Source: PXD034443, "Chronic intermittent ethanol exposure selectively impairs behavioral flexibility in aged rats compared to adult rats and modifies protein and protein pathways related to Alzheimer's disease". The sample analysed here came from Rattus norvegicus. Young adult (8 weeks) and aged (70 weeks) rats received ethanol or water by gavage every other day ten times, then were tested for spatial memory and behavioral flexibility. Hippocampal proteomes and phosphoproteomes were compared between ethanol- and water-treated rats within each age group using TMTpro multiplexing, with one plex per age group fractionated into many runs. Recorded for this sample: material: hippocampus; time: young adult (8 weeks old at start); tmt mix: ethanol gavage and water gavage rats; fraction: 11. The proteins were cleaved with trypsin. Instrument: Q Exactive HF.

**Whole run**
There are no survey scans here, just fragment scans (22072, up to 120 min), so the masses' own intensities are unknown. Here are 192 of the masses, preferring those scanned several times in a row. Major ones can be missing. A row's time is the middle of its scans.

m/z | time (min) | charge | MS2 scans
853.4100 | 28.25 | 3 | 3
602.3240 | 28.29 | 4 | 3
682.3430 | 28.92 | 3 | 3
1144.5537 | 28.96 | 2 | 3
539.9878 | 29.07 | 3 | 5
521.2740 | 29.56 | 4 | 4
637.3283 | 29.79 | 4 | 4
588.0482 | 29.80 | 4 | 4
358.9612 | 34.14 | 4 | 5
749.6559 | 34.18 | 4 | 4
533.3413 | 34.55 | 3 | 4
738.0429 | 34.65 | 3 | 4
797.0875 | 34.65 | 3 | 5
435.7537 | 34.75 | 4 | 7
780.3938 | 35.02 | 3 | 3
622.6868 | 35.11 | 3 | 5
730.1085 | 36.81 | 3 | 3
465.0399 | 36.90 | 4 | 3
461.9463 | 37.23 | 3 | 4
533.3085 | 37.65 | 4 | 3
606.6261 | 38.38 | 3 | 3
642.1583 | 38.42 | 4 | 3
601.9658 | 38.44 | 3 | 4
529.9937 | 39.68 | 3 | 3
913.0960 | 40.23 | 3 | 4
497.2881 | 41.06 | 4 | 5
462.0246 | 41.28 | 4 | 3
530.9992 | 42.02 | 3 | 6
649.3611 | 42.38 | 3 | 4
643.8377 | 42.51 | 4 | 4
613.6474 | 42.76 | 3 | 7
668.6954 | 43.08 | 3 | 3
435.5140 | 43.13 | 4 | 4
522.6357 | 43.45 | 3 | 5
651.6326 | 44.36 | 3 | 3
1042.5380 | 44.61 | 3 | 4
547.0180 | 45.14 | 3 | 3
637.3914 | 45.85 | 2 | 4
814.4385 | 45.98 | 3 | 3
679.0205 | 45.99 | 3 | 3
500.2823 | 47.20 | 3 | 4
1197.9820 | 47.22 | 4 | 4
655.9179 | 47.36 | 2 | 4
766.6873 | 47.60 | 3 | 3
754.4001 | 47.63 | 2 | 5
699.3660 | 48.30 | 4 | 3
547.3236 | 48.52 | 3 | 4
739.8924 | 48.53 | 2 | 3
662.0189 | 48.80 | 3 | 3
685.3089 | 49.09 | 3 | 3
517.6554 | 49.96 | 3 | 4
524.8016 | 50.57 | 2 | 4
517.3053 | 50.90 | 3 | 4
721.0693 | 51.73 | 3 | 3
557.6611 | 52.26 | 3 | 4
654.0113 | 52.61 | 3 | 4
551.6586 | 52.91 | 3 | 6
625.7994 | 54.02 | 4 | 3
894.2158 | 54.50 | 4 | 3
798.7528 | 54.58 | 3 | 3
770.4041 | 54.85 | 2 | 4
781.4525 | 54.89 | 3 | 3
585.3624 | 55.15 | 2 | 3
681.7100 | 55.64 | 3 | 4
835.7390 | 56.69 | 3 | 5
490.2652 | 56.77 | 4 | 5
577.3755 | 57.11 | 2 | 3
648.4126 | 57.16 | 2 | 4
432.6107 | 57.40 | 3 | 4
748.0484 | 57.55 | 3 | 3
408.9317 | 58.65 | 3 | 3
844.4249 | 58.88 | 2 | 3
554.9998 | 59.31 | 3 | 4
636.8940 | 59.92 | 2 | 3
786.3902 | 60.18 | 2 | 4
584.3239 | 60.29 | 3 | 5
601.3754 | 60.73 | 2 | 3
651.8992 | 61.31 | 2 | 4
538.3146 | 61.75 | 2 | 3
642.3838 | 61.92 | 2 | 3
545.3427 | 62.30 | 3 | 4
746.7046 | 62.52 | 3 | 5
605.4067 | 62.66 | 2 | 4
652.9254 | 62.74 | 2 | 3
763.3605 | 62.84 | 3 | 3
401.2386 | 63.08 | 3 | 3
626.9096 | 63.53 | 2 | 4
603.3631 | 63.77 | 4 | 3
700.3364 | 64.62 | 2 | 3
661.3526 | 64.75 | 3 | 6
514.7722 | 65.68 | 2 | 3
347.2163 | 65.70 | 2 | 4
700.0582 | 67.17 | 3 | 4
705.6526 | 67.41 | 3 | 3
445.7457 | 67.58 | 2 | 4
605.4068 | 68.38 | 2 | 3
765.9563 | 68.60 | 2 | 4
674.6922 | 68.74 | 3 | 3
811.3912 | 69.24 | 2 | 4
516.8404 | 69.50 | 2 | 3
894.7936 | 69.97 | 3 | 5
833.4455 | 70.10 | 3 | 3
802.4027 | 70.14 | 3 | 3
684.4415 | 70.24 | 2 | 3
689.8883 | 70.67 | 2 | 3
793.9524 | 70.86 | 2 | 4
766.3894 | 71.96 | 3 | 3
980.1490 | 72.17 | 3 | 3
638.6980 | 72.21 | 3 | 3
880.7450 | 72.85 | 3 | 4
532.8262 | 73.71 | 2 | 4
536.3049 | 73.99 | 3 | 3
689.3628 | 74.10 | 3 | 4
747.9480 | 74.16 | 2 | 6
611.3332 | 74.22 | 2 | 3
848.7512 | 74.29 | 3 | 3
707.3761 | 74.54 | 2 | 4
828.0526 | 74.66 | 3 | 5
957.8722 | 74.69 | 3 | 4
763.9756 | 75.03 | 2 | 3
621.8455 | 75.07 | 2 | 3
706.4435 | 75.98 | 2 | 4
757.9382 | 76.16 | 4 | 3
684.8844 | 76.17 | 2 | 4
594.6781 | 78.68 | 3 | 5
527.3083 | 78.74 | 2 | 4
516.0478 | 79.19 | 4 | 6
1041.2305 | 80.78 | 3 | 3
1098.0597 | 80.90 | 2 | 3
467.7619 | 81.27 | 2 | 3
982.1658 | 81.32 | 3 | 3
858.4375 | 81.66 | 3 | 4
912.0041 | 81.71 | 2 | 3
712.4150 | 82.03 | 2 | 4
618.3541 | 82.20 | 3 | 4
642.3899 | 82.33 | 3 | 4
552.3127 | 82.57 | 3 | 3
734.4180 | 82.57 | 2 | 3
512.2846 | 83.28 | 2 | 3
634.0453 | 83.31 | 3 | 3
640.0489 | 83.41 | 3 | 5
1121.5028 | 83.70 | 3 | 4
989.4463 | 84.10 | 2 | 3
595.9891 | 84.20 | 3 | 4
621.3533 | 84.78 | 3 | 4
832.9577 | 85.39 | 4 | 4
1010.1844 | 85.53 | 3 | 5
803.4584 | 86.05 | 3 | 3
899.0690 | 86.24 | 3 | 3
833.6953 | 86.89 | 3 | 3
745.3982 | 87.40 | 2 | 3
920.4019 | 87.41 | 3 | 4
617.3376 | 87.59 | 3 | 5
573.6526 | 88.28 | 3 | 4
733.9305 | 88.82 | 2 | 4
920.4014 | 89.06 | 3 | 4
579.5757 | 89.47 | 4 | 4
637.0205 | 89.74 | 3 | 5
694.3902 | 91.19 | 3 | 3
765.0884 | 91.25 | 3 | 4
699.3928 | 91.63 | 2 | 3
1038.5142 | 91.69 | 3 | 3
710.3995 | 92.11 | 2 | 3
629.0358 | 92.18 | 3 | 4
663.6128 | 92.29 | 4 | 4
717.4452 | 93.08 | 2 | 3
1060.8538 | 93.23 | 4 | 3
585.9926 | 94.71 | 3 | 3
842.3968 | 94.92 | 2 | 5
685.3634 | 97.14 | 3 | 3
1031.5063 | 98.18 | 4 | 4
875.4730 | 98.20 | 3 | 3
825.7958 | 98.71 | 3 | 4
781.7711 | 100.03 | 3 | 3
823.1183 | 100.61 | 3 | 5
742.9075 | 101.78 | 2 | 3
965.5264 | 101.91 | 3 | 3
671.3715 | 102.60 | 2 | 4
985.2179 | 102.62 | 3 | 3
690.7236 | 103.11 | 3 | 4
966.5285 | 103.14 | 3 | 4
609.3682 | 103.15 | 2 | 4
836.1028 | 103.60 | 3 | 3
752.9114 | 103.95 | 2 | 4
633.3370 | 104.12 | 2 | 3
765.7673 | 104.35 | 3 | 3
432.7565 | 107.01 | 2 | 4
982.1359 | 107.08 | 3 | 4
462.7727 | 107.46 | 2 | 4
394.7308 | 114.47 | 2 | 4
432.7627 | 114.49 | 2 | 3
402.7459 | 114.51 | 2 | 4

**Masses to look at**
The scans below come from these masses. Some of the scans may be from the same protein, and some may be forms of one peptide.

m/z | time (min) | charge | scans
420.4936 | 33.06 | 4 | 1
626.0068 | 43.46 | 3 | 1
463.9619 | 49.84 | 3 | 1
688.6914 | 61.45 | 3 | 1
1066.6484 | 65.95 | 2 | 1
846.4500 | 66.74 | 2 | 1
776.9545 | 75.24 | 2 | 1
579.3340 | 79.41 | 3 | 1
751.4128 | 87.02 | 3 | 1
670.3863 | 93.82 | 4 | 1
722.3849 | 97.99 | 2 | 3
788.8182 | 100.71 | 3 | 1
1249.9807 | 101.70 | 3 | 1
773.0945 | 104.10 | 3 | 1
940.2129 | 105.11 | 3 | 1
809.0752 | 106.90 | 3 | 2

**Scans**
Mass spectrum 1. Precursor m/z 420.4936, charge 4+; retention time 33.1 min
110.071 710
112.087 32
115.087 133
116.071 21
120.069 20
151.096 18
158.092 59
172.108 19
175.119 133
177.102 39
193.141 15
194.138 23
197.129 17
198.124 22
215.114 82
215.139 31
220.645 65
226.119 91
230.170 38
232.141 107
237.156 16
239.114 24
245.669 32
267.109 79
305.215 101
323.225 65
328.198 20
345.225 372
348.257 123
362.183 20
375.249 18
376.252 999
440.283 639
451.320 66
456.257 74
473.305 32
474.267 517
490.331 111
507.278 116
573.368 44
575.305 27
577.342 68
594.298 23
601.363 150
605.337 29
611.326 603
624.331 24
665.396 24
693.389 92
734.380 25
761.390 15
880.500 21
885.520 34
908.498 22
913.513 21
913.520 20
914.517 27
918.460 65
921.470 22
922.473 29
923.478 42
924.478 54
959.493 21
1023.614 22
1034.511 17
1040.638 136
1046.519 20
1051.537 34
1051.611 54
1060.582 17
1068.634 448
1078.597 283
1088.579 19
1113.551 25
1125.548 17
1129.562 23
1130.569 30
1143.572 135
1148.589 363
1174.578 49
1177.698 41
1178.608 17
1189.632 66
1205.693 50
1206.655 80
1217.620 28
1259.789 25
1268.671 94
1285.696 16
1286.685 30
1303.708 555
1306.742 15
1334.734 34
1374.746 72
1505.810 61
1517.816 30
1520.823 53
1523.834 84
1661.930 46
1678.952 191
Possible identities: unassigned

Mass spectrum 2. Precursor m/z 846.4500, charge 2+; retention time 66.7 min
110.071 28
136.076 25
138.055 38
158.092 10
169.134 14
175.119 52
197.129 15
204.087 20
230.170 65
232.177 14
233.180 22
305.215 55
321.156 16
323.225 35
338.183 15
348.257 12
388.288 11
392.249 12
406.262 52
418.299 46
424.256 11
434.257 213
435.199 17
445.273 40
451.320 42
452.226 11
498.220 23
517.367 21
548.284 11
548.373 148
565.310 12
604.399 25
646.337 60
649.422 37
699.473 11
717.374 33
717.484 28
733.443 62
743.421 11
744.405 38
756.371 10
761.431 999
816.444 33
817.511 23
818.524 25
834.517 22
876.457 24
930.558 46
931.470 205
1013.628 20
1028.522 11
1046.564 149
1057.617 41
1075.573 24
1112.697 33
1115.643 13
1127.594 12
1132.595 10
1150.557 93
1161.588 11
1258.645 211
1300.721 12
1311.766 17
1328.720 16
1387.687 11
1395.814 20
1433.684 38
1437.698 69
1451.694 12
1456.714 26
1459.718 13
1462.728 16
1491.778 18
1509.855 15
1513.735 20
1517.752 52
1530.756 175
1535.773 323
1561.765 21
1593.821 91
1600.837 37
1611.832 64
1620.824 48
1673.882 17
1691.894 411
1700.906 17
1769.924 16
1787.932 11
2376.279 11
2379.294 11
Possible identities:
1. (+304.21)-EPDAVDPVLNYR	very high
From: MAM domain-containing glycosylphosphatidylinositol anchor protein 1 (Mdga1, P85171)
Fragment annotation: 761.431 (y(6)+), 1691.894 (p+), 434.257 (b(1)+), 1258.645 (y(11)+), 931.470 (b(6)+), 1046.564 (y(9)+), 646.337 (b(3)+), 305.215 (tag ion), 406.262 (a(1)+), 175.119 (y(1)+), 744.405 (y(6)-NH3+), 816.444 (b(5)+), 717.374 (b(4)+), 136.076 (imm. Y), 876.457 (y(7)+), 498.220 (internal PDAVD), 435.199 (y(3)-NH3+), 321.156 (y(2)-NH3+), 197.129 (internal PV), 338.183 (y(2)+), 169.134 (internal PV-CO), 1127.594 (b(8)+), 565.310 (y(4)+), 1028.522 (b(7)+), 424.256 (internal PVLN), 548.284 (y(4)-NH3+), 1161.588 (y(10)+), 452.226 (y(3)+), 158.092 (y(1)-NH3+)

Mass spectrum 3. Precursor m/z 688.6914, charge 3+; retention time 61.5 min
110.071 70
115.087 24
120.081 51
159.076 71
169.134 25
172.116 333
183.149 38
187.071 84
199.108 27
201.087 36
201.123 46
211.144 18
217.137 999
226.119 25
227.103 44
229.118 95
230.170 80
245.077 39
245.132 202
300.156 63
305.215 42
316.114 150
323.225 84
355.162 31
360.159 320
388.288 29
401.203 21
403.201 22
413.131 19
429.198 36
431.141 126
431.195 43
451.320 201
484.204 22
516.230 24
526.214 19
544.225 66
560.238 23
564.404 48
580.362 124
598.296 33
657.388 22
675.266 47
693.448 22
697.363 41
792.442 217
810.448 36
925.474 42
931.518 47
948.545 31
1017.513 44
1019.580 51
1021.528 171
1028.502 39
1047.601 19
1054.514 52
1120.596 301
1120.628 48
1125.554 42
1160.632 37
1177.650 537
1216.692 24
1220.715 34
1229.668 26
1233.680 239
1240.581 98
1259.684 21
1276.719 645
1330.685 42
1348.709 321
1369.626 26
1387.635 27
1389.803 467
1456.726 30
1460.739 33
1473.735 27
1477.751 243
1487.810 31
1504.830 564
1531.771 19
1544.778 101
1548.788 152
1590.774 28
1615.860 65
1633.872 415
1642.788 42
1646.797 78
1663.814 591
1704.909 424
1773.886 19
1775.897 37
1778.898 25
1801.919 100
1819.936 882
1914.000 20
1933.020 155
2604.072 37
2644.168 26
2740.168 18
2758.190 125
Possible identities:
1. MLDAEDIVGTARPDEK(+304.21)	very high
From: Alpha-actinin-1 (Actn1, Q9Z1P2)
Fragment annotation: 217.137 (a(2)+), 1819.936 (y(14)+), 1276.719 (y(9)+), 1504.830 (y(11)+), 1177.650 (y(8)+), 1389.803 (y(10)+), 1704.909 (y(13)+), 1633.872 (y(12)+), 360.159 (b(3)+), 792.442 (y(4)+), 245.132 (b(2)+), 451.320 (y(1)+), 1933.020 (y(15)+), 316.114 (internal DAE), 431.141 (internal DAED), 580.362 (y(2)+), 1801.919 (y(14)-H2O+), 229.118 (internal LD), 187.071 (internal DA), 159.076 (internal GT), 1615.860 (y(12)-H2O+), 300.156 (internal LDA), 1019.580 (y(6)+), 1120.628 (y(7)+), 675.266 (b(6)+), 931.518 (y(5)-NH3+), 201.123 (internal LD-CO), 431.195 (b(4)+), 305.215 (tag ion), 245.077 (internal ED), 1160.632 (y(8)-NH3+), 429.198 (internal LDAE), 201.087 (internal AE), 948.545 (y(5)+), 1487.810 (y(11)-NH3+), 560.238 (b(5)+), 403.201 (a(4)+), 1259.684 (y(9)-NH3+)

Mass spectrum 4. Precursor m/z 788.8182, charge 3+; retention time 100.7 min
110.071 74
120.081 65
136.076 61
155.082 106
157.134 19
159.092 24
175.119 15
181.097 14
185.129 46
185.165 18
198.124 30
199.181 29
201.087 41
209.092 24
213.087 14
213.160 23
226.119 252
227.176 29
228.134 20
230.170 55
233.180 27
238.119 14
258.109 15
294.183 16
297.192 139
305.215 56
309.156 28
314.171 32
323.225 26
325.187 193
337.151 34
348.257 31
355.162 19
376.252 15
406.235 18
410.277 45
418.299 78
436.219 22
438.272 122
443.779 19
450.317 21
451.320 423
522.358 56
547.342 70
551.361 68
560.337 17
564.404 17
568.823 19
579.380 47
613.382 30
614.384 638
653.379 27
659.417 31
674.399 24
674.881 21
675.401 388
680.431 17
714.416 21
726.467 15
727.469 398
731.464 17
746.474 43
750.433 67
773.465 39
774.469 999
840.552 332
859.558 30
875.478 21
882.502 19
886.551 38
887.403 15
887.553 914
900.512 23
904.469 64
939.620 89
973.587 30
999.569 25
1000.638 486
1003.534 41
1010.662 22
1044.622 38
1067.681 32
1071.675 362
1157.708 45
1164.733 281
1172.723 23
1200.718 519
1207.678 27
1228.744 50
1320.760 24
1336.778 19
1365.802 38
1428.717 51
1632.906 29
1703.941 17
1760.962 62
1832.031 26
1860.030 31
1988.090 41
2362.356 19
Possible identities:
1. (+304.21)-IEQVILAEPGAVLLYK(+304.21)	very high
From: Conserved oligomeric Golgi complex subunit 6 (Cog6, Q68FP9)
Fragment annotation: 774.469 (b(4)+), 887.553 (b(5)+), 614.384 (y(2)+), 1200.718 (b(8)+), 1000.638 (b(6)+), 451.320 (y(1)+), 727.469 (y(3)+), 675.401 (b(3)+), 1071.675 (b(7)+), 840.552 (y(4)+), 1164.733 (y(8)+), 226.119 (internal PGA), 325.187 (internal PGAV), 438.272 (internal PGAVL), 155.082 (internal PG), 939.620 (y(5)+), 418.299 (b(1)+), 547.342 (b(2)+), 136.076 (imm. Y), 305.215 (tag ion), 185.129 (internal LA), 746.474 (a(4)+), 201.087 (internal AE), 1067.681 (y(7)+), 314.171 (internal LAE), 859.558 (a(5)+), 199.181 (internal IL-CO), 227.176 (internal IL), 674.399 (y(10)-NH3++), 1172.723 (a(8)+), 213.160 (internal VI), 1010.662 (y(6)+), 228.134 (internal QV), 355.162 (internal AEPG), 1336.778 (b(10)-H2O+), 157.134 (internal LA-CO), 185.165 (internal VI-CO), 258.109 (internal EQ)

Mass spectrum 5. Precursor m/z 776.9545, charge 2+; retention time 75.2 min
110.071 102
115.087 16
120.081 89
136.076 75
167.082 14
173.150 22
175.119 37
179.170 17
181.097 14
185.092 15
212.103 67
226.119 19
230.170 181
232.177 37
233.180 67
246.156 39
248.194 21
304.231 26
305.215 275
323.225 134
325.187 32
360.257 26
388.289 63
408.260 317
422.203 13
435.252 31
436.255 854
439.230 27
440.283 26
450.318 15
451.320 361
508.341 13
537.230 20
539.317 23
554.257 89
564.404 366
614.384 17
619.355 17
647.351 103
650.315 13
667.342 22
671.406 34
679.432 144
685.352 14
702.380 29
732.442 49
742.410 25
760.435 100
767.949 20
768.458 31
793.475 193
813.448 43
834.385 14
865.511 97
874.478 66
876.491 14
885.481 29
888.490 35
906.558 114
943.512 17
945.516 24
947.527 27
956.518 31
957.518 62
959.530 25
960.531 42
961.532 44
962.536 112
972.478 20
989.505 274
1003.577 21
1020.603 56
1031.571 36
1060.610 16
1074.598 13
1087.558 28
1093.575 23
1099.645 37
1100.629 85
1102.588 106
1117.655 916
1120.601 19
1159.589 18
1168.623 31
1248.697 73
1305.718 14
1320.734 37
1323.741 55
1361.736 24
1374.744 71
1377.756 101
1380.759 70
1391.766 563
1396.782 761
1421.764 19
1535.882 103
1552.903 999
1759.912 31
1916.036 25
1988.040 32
Possible identities:
1. (+304.21)-MPNLNDLK(+304.21)	very high
From: Cyclin-dependent kinase-like 5 (Cdkl5, A0ABK0LP10)
Fragment annotation: 1552.903 (p+), 1117.655 (y(7)+), 436.255 (b(1)+), 564.404 (y(2)+), 451.320 (y(1)+), 408.260 (a(1)+), 305.215 (tag ion), 989.505 (b(6)+), 793.475 (y(4)+), 679.432 (y(3)+), 906.558 (y(5)+), 1102.588 (b(7)+), 647.351 (b(3)+), 760.435 (b(4)+), 554.257 (internal PNLND), 1100.629 (y(7)-NH3+), 212.103 (internal PN), 874.478 (b(5)+), 1020.603 (y(6)+), 732.442 (a(4)+), 1099.645 (y(7)-H2O+), 325.187 (internal PNL), 439.230 (internal PNLN), 667.342 (internal PNLNDL), 1003.577 (y(6)-NH3+), 972.478 (b(6)-NH3+), 767.949 (p-H2O++), 619.355 (a(3)+), 1074.598 (a(7)+)

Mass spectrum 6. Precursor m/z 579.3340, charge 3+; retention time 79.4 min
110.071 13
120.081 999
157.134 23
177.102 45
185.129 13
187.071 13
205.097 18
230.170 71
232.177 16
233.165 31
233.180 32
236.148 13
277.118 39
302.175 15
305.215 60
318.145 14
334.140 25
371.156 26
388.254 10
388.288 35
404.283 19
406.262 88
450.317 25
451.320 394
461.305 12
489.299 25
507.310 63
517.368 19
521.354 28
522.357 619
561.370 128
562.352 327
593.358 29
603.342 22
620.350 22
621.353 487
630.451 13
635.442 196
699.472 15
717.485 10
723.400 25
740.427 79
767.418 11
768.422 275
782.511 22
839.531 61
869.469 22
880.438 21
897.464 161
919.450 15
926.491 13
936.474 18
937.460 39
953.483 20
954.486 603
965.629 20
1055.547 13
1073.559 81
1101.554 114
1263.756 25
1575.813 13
Possible identities:
1. (+304.21)-TTNFEGFLAK(+304.21)	very high
From: Vacuolar protein sorting-associated protein 53 homolog (Vps53, A6HGU5)
Fragment annotation: 120.081 (imm. F), 522.357 (y(2)+), 954.486 (b(6)+), 621.353 (b(3)+), 451.320 (y(1)+), 768.422 (b(4)+), 635.442 (y(3)+), 897.464 (b(5)+), 1101.554 (b(7)+), 406.262 (b(1)+), 1073.559 (a(7)+), 740.427 (a(4)+), 507.310 (b(2)+), 839.531 (y(5)+), 305.215 (tag ion), 177.102 (internal GF-CO), 277.118 (internal FE), 937.460 (b(6)-NH3+), 593.358 (a(3)+), 489.299 (b(2)-H2O+), 334.140 (internal FEG), 157.134 (internal LA-CO), 869.469 (a(5)+), 603.342 (b(3)-H2O+), 782.511 (y(4)+), 880.438 (b(5)-NH3+), 936.474 (b(6)-H2O+), 205.097 (internal GF), 185.129 (internal LA), 187.071 (internal EG), 926.491 (a(6)+)

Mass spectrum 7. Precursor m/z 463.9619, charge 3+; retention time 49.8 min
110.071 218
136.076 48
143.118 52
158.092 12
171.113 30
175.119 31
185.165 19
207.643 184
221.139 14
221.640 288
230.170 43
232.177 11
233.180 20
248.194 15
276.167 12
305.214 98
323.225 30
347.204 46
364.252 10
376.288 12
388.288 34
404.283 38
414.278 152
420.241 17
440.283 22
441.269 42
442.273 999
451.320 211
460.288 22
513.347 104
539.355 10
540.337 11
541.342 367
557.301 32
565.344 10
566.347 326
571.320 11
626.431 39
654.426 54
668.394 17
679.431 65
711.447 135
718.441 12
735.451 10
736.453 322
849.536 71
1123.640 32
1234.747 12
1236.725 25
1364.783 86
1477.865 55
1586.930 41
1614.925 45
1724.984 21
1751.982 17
Possible identities:
1. (+304.21)-HVLGLDK(+304.21)	very high
From: DnaJ homolog subfamily C member 5 (Dnajc5, P60905)
Fragment annotation: 442.273 (b(1)+), 541.342 (b(2)+), 566.347 (y(2)+), 736.453 (y(4)+), 221.640 (b(1)++), 110.071 (imm. H), 451.320 (y(1)+), 414.278 (a(1)+), 711.447 (b(4)+), 513.347 (a(2)+), 305.214 (tag ion), 849.536 (y(5)+), 679.431 (y(3)+), 654.426 (b(3)+), 143.118 (internal LG-CO), 626.431 (a(3)+), 171.113 (internal LG), 718.441 (y(4)-H2O+)

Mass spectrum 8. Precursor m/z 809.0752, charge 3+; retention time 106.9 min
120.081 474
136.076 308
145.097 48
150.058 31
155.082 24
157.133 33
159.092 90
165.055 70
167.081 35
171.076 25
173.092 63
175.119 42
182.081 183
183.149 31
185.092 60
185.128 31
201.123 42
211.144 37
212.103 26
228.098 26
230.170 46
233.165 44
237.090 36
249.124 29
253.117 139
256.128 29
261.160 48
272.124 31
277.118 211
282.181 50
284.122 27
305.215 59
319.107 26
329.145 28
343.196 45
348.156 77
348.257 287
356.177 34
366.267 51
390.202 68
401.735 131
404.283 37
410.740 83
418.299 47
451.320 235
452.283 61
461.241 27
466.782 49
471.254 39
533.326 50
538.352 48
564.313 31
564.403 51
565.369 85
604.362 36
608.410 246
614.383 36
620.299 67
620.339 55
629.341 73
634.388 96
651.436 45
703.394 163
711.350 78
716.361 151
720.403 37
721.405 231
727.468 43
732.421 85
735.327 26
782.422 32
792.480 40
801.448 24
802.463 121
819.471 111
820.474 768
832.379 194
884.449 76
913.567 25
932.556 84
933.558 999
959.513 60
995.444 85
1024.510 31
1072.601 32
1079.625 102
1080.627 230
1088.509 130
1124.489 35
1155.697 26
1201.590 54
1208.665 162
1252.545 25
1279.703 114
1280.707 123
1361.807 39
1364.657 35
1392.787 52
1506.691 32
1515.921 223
Possible identities:
1. (+304.21)-LDTSVIFEALATGC(+57.02)TSTTAY	high
From: Isobutyryl-CoA dehydrogenase, mitochondrial (Acad8, A0A8I5ZQL5)
Fragment annotation: 933.558 (b(6)+), 820.474 (b(5)+), 120.081 (imm. F), 136.076 (imm. Y), 721.405 (b(4)+), 1080.627 (b(7)+), 277.118 (internal FE), 182.081 (y(1)+), 703.394 (b(4)-H2O+), 253.117 (y(2)+), 1280.707 (b(9)+), 802.463 (b(5)-H2O+), 348.156 (internal FEA), 390.202 (internal IFE), 173.092 (internal AT), 305.215 (tag ion), 533.326 (b(2)+), 145.097 (internal AT-CO), 261.160 (internal IF), 418.299 (b(1)+), 343.196 (internal LATG), 233.165 (internal IF-CO), 792.480 (a(5)+), 157.133 (internal AL-CO), 185.128 (internal AL), 249.124 (internal FE-CO), 461.241 (internal IFEA), 319.107 (internal TGC(+57.02)), 155.082 (internal AT-H2O)

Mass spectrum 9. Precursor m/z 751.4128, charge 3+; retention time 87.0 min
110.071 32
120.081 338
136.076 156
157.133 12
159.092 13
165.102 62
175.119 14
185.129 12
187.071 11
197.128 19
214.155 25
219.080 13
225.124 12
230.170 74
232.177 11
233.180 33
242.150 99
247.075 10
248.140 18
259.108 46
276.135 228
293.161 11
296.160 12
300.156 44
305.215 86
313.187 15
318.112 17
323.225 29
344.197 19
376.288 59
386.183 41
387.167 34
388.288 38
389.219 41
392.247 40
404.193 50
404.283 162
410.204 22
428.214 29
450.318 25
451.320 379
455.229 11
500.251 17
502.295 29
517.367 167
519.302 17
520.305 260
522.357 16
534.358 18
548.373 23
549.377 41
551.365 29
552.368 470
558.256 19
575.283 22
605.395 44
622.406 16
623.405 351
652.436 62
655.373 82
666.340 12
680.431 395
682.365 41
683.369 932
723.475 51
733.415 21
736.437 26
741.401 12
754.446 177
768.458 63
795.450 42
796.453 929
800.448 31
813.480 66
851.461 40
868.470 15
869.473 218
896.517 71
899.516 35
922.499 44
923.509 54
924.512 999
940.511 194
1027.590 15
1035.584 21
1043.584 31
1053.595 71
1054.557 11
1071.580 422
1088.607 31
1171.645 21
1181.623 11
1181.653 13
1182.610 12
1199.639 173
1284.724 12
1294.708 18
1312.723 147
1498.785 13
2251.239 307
Possible identities:
1. (+304.21)-SQYLQFQLADMATK(+304.21)	very high
From: Isobutyryl-CoA dehydrogenase, mitochondrial (Acad8, A0A8I5ZQL5)
Fragment annotation: 924.512 (b(5)+), 683.369 (b(3)+), 796.453 (b(4)+), 552.368 (y(2)+), 1071.580 (b(6)+), 451.320 (y(1)+), 623.405 (y(3)+), 120.081 (imm. F), 520.305 (b(2)+), 276.135 (internal QF), 869.473 (y(5)+), 940.511 (y(6)+), 754.446 (y(4)+), 1199.639 (b(7)+), 136.076 (imm. Y), 1312.723 (b(8)+), 242.150 (internal LQ), 305.215 (tag ion), 655.373 (a(3)+), 896.517 (a(5)+), 1053.595 (y(7)+), 768.458 (a(4)+), 404.193 (internal QFQ), 300.156 (internal LAD), 922.499 (y(6)-H2O+), 605.395 (y(3)-H2O+), 389.219 (internal LQF), 392.247 (b(1)+), 851.461 (y(5)-H2O+), 1043.584 (a(6)+), 428.214 (internal QLAD), 502.295 (b(2)-H2O+), 736.437 (y(4)-H2O+), 214.155 (internal LQ-CO), 1035.584 (y(7)-H2O+), 1171.645 (a(7)+), 248.140 (internal QF-CO), 1294.708 (b(8)-H2O+), 534.358 (y(2)-H2O+), 318.112 (internal ADM), 313.187 (internal QLA), 219.080 (internal DM-CO), 1181.653 (y(8)+), 1498.785 (b(10)+), 666.340 (b(3)-NH3+), 1284.724 (a(8)+), 1182.610 (b(7)-NH3+), 157.133 (internal LA-CO), 185.129 (internal LA), 1054.557 (b(6)-NH3+), 187.071 (internal AD), 1181.623 (b(7)-H2O+), 247.075 (internal DM)

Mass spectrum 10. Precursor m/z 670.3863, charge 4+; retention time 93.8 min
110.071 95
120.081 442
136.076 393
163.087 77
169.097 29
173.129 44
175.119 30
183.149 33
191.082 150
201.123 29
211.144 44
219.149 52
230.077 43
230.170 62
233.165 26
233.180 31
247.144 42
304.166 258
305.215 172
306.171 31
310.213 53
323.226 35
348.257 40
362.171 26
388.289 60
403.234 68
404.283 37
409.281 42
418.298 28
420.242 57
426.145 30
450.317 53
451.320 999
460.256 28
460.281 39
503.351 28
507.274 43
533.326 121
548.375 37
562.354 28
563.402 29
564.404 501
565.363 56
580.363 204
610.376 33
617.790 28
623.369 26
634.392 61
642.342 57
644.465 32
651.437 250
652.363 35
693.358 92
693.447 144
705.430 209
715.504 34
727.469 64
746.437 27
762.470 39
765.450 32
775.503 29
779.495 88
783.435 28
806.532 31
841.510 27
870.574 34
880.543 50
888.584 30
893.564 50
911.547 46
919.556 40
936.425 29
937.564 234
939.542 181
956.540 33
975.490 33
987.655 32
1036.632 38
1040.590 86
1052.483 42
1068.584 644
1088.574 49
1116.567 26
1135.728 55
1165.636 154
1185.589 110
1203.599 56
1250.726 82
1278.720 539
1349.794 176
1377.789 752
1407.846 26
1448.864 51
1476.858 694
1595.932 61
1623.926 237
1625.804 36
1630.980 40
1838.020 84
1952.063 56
Possible identities:
1. (+304.21)-VVMAPHEPLVVFVDNYIK(+304.21)	very high
From: Vacuolar protein sorting-associated protein 53 homolog (Vps53, A6HGU5)
Fragment annotation: 451.320 (y(1)+), 1377.789 (b(10)+), 1476.858 (b(11)+), 1068.584 (b(7)+), 1278.720 (b(9)+), 564.404 (y(2)+), 120.081 (imm. F), 136.076 (imm. Y), 1623.926 (b(12)+), 705.430 (b(4)+), 939.542 (b(6)+), 1349.794 (a(10)+), 305.215 (tag ion), 1165.636 (b(8)+), 110.071 (imm. H), 1040.590 (a(7)+), 1838.020 (b(14)+), 1250.726 (a(9)+), 727.469 (y(3)+), 1595.932 (a(12)+), 634.392 (b(3)+), 1952.063 (b(15)+), 310.213 (internal PLV), 219.149 (internal VF-CO), 1448.864 (a(11)+), 911.547 (a(6)+), 211.144 (internal PL), 230.077 (internal DN), 247.144 (internal VF), 409.281 (internal PLVV), 404.283 (b(1)+), 183.149 (internal PL-CO), 956.540 (y(5)+), 169.097 (internal AP), 503.351 (b(2)+), 841.510 (y(4)+), 362.171 (internal FVD)

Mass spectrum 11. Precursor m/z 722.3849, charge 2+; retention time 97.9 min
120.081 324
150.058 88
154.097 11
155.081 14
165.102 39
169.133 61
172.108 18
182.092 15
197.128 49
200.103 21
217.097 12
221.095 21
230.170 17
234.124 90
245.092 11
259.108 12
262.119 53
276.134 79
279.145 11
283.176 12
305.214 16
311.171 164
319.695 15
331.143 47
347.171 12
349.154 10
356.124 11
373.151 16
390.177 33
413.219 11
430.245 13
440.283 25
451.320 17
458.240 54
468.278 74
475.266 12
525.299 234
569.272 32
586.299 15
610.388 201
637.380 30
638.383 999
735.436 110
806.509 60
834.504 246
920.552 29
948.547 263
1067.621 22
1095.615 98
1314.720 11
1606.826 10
Possible identities:
1. (+304.21)-YGLPVNFQAM	very high
From: V-type proton ATPase subunit C 1 (Atp6v1c1, Q5FVI6)
Fragment annotation: 638.383 (b(3)+), 120.081 (imm. F), 948.547 (b(6)+), 834.504 (b(5)+), 525.299 (b(2)+), 610.388 (a(3)+), 311.171 (internal PVN), 735.436 (b(4)+), 1095.615 (b(7)+), 234.124 (internal NF-CO), 150.058 (y(1)+), 276.134 (internal FQ), 468.278 (b(1)+), 169.133 (internal PV-CO), 806.509 (a(5)+), 458.240 (internal PVNF), 262.119 (internal NF), 197.128 (internal PV), 331.143 (y(3)-H2O+), 390.177 (internal NFQ), 920.552 (a(6)+), 440.283 (a(1)+), 1067.621 (a(7)+), 221.095 (y(2)+), 200.103 (internal QA), 172.108 (internal QA-CO), 305.214 (tag ion), 586.299 (internal PVNFQ), 347.171 (internal FQA), 349.154 (y(3)+)

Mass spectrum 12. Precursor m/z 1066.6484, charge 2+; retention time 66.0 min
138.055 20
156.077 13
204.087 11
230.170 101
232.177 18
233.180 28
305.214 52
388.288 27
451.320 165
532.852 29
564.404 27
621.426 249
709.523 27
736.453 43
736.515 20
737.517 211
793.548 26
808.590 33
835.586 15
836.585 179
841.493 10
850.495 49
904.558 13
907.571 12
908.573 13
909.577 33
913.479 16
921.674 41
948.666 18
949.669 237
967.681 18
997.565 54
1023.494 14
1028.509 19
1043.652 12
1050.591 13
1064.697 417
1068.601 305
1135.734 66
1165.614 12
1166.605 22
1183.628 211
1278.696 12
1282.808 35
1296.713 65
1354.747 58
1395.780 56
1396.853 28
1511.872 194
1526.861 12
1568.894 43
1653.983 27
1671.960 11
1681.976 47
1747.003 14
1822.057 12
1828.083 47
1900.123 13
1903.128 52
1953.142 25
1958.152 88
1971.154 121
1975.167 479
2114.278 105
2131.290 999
Possible identities:
1. (+304.21)-K(+304.21)VINAFDDGLK(+304.21)	very high
From: Globin a1 (Hbb-b1, Q62669)
Fragment annotation: 621.426 (y(3)+), 949.669 (b(3)+), 1183.628 (y(8)+), 737.517 (b(1)+), 1511.872 (b(8)+), 836.585 (b(2)+), 451.320 (y(1)+), 1296.713 (y(9)+), 1395.780 (y(10)+), 305.214 (tag ion), 1681.976 (b(10)+), 736.453 (y(4)+), 1568.894 (b(9)+), 921.674 (a(3)+), 808.590 (a(2)+), 1396.853 (b(7)+), 709.523 (a(1)+), 564.404 (y(2)+), 1653.983 (a(10)+), 1166.605 (y(8)-NH3+), 1165.614 (y(8)-H2O+), 1278.696 (y(9)-H2O+), 841.493 (b(10)++)

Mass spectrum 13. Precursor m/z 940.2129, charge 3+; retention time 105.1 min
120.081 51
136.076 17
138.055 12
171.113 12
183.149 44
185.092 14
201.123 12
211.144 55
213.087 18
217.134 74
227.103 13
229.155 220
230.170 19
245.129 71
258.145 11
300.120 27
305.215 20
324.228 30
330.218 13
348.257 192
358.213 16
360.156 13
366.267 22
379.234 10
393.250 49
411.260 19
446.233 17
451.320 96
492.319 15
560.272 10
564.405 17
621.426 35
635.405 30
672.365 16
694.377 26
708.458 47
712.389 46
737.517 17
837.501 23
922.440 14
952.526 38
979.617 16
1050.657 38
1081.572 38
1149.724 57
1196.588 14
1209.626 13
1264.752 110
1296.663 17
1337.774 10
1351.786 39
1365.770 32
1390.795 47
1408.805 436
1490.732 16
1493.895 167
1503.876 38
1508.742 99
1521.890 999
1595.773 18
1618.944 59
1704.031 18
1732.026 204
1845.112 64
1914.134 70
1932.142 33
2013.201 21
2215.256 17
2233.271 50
Possible identities:
1. (+304.21)-K(+304.21)GGQAVDSGIPLLSVSDPFIPL	very high
From: AP2-associated protein kinase 1 (Aak1, P0C1X8)
Fragment annotation: 1521.890 (b(10)+), 1408.805 (b(9)+), 229.155 (y(2)+), 1732.026 (b(12)+), 1493.895 (a(10)+), 1264.752 (b(7)+), 217.134 (internal PF-CO), 245.129 (internal PF), 1914.134 (b(14)-H2O+), 1845.112 (b(13)+), 1618.944 (b(11)+), 1149.724 (b(6)+), 211.144 (y(2)-H2O+), 120.081 (imm. F), 2233.271 (b(17)+), 1390.795 (b(9)-H2O+), 1351.786 (b(8)+), 1503.876 (b(10)-H2O+), 1050.657 (b(5)+), 1932.142 (b(14)+), 324.228 (y(3)-H2O+), 300.120 (internal SDP), 2013.201 (b(15)-H2O+), 305.215 (tag ion), 411.260 (internal PLLS), 1704.031 (a(12)+), 213.087 (internal DP), 737.517 (b(1)+), 2215.256 (b(17)-H2O+), 979.617 (b(4)+), 358.213 (internal PFI), 185.092 (internal DP-CO), 360.156 (internal DPF), 201.123 (internal LS), 171.113 (internal AV), 258.145 (internal SGI)

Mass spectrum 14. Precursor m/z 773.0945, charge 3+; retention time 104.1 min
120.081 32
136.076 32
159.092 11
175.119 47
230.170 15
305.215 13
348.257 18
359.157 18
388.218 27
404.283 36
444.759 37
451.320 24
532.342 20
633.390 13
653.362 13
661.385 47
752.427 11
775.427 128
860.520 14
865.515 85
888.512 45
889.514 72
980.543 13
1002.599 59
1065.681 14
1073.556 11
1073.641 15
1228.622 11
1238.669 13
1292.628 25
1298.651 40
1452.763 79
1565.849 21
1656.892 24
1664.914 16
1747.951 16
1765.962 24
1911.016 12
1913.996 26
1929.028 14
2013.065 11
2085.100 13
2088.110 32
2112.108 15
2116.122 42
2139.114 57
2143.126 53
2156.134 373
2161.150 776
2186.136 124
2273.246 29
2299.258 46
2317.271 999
Possible identities: no reliable match

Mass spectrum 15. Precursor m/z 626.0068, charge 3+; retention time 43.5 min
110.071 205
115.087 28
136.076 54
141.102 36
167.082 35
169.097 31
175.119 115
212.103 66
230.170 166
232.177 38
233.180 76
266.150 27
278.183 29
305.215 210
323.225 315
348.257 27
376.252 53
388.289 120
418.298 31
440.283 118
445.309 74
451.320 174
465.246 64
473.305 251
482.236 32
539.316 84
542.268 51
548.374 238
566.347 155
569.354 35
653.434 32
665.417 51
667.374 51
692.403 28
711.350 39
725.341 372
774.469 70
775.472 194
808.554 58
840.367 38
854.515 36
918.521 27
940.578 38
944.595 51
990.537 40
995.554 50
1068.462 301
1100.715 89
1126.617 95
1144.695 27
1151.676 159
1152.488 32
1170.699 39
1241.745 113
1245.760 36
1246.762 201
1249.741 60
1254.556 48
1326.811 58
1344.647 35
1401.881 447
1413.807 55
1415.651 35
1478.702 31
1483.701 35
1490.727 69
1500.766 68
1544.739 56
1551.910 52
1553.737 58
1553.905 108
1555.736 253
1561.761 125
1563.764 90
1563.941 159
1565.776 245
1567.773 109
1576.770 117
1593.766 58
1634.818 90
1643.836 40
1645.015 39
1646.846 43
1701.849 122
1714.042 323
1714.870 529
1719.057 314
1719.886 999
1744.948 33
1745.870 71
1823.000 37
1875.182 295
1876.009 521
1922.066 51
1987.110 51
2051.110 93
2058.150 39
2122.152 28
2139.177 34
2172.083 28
Possible identities:
1. (+304.21)-AK(+304.21)PMDVYC(+57.02)QR	moderate
From: Inositol polyphosphate-5-phosphatase F (Inpp5f, A0A8I5ZLP4), if the peptide is right
Fragment annotation: 1876.009 (p+), 725.341 (y(5)+), 1068.462 (y(8)+), 305.215 (tag ion), 1151.676 (b(5)+), 175.119 (y(1)+), 1500.766 (y(9)+), 808.554 (b(2)+), 1413.807 (b(7)+), 136.076 (imm. Y), 376.252 (b(1)+), 840.367 (y(6)+), 348.257 (a(1)+)

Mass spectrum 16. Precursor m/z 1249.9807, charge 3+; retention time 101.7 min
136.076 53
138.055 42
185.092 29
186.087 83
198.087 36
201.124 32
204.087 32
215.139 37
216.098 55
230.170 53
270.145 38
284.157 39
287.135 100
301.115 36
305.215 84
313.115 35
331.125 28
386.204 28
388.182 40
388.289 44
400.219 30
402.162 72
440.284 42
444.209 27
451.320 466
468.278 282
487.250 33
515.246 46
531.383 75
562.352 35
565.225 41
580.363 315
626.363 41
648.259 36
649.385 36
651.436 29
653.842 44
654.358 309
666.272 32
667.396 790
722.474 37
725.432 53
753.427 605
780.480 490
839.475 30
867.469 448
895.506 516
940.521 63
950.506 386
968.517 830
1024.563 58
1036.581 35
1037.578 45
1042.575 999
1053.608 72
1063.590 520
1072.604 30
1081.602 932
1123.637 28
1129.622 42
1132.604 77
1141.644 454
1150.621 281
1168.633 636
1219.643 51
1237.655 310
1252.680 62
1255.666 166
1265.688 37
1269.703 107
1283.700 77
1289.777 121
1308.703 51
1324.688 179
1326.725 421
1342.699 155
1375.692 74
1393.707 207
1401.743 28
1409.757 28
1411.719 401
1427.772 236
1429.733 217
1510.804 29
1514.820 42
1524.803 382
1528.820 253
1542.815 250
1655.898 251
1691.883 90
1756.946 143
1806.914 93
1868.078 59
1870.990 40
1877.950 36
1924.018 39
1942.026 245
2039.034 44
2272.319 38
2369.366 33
Possible identities:
1. (+304.21)-YWVNTLSSSSLLTNADYTTGQVFDLSEK(+304.21)	very high
From: COP9 signalosome complex subunit 5 (Cops5, F7EUU4)
Fragment annotation: 1042.575 (y(6)+), 1081.602 (b(6)+), 968.517 (b(5)+), 667.396 (y(3)+), 1168.633 (b(7)+), 753.427 (b(3)+), 1063.590 (b(6)-H2O+), 895.506 (y(5)+), 780.480 (y(4)+), 451.320 (y(1)+), 1141.644 (y(7)+), 867.469 (b(4)+), 1326.725 (y(9)+), 1411.719 (b(10)-H2O+), 950.506 (b(5)-H2O+), 1524.803 (b(11)-H2O+), 580.363 (y(2)+), 1237.655 (b(8)-H2O+), 654.358 (b(2)+), 468.278 (b(1)+), 1150.621 (b(7)-H2O+), 1528.820 (y(11)+), 1655.898 (b(12)+), 1542.815 (b(11)+), 1942.026 (b(15)+), 1427.772 (y(10)+), 1429.733 (b(10)+), 1324.688 (b(9)-H2O+), 1255.666 (b(8)+), 1342.699 (b(9)+), 1756.946 (b(13)+), 1269.703 (y(8)+), 287.135 (internal TNA), 1806.914 (y(13)+), 1691.883 (y(12)+), 305.215 (tag ion), 186.087 (internal NA), 402.162 (internal TNAD), 1053.608 (a(6)+), 940.521 (a(5)+), 1252.680 (y(8)-NH3+), 1024.563 (y(6)-H2O+), 216.098 (internal NT), 725.432 (a(3)+), 136.076 (imm. Y), 1308.703 (y(9)-H2O+), 2039.034 (b(16)-H2O+), 440.284 (a(1)+), 1514.820 (a(11)+), 626.363 (a(2)+), 388.182 (internal TTGQ), 1870.990 (b(14)+), 1924.018 (b(15)-H2O+), 215.139 (internal TL), 198.087 (internal NT-H2O), 649.385 (y(3)-H2O+), 301.115 (internal NAD), 1877.950 (y(14)+), 562.352 (y(2)-H2O+), 201.124 (internal LS), 839.475 (a(4)+), 400.219 (internal LTNA), 1510.804 (y(11)-H2O+), 1409.757 (y(10)-H2O+), 1123.637 (y(7)-H2O+), 1401.743 (a(10)+), 386.204 (internal TGQV)

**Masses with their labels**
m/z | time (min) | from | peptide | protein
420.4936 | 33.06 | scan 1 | not assigned | -
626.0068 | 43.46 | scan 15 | (+304.21)-AK(+304.21)PMDVYC(+57.02)QR (uncertain) | Inpp5f, if the peptide is right
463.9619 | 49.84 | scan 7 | (+304.21)-HVLGLDK(+304.21) | Dnajc5
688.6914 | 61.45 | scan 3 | MLDAEDIVGTARPDEK(+304.21) | Actn1
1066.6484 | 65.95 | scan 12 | (+304.21)-K(+304.21)VINAFDDGLK(+304.21) | Hbb-b1
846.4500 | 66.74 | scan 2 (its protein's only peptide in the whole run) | (+304.21)-EPDAVDPVLNYR | Mdga1 (rests on one peptide)
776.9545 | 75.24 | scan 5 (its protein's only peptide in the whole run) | (+304.21)-MPNLNDLK(+304.21) | Cdkl5 (rests on one peptide)
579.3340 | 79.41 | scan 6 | (+304.21)-TTNFEGFLAK(+304.21) | Vps53
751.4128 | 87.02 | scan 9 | (+304.21)-SQYLQFQLADMATK(+304.21) | Acad8
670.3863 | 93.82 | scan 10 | (+304.21)-VVMAPHEPLVVFVDNYIK(+304.21) | Vps53
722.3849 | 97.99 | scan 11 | (+304.21)-YGLPVNFQAM | Atp6v1c1
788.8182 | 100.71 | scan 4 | (+304.21)-IEQVILAEPGAVLLYK(+304.21) | Cog6
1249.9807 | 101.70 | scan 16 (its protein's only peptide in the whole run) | (+304.21)-YWVNTLSSSSLLTNADYTTGQVFDLSEK(+304.21) | Cops5 (rests on one peptide)
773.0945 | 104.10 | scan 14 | not assigned | -
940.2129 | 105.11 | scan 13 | (+304.21)-K(+304.21)GGQAVDSGIPLLSVSDPFIPL | Aak1
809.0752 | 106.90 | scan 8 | (+304.21)-LDTSVIFEALATGC(+57.02)TSTTAY | Acad8

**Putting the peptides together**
- Scans 6 and 10: 2 peptides of Vacuolar protein sorting-associated protein 53 homolog (Vps53, A6HGU5). These scans cover residues 351-360 and 742-759 of its 832 residues.
- Scans 8 and 9: 2 peptides of Isobutyryl-CoA dehydrogenase, mitochondrial (Acad8, A0A8I5ZQL5). These scans cover residues 101-120 and 310-323 of its 413 residues.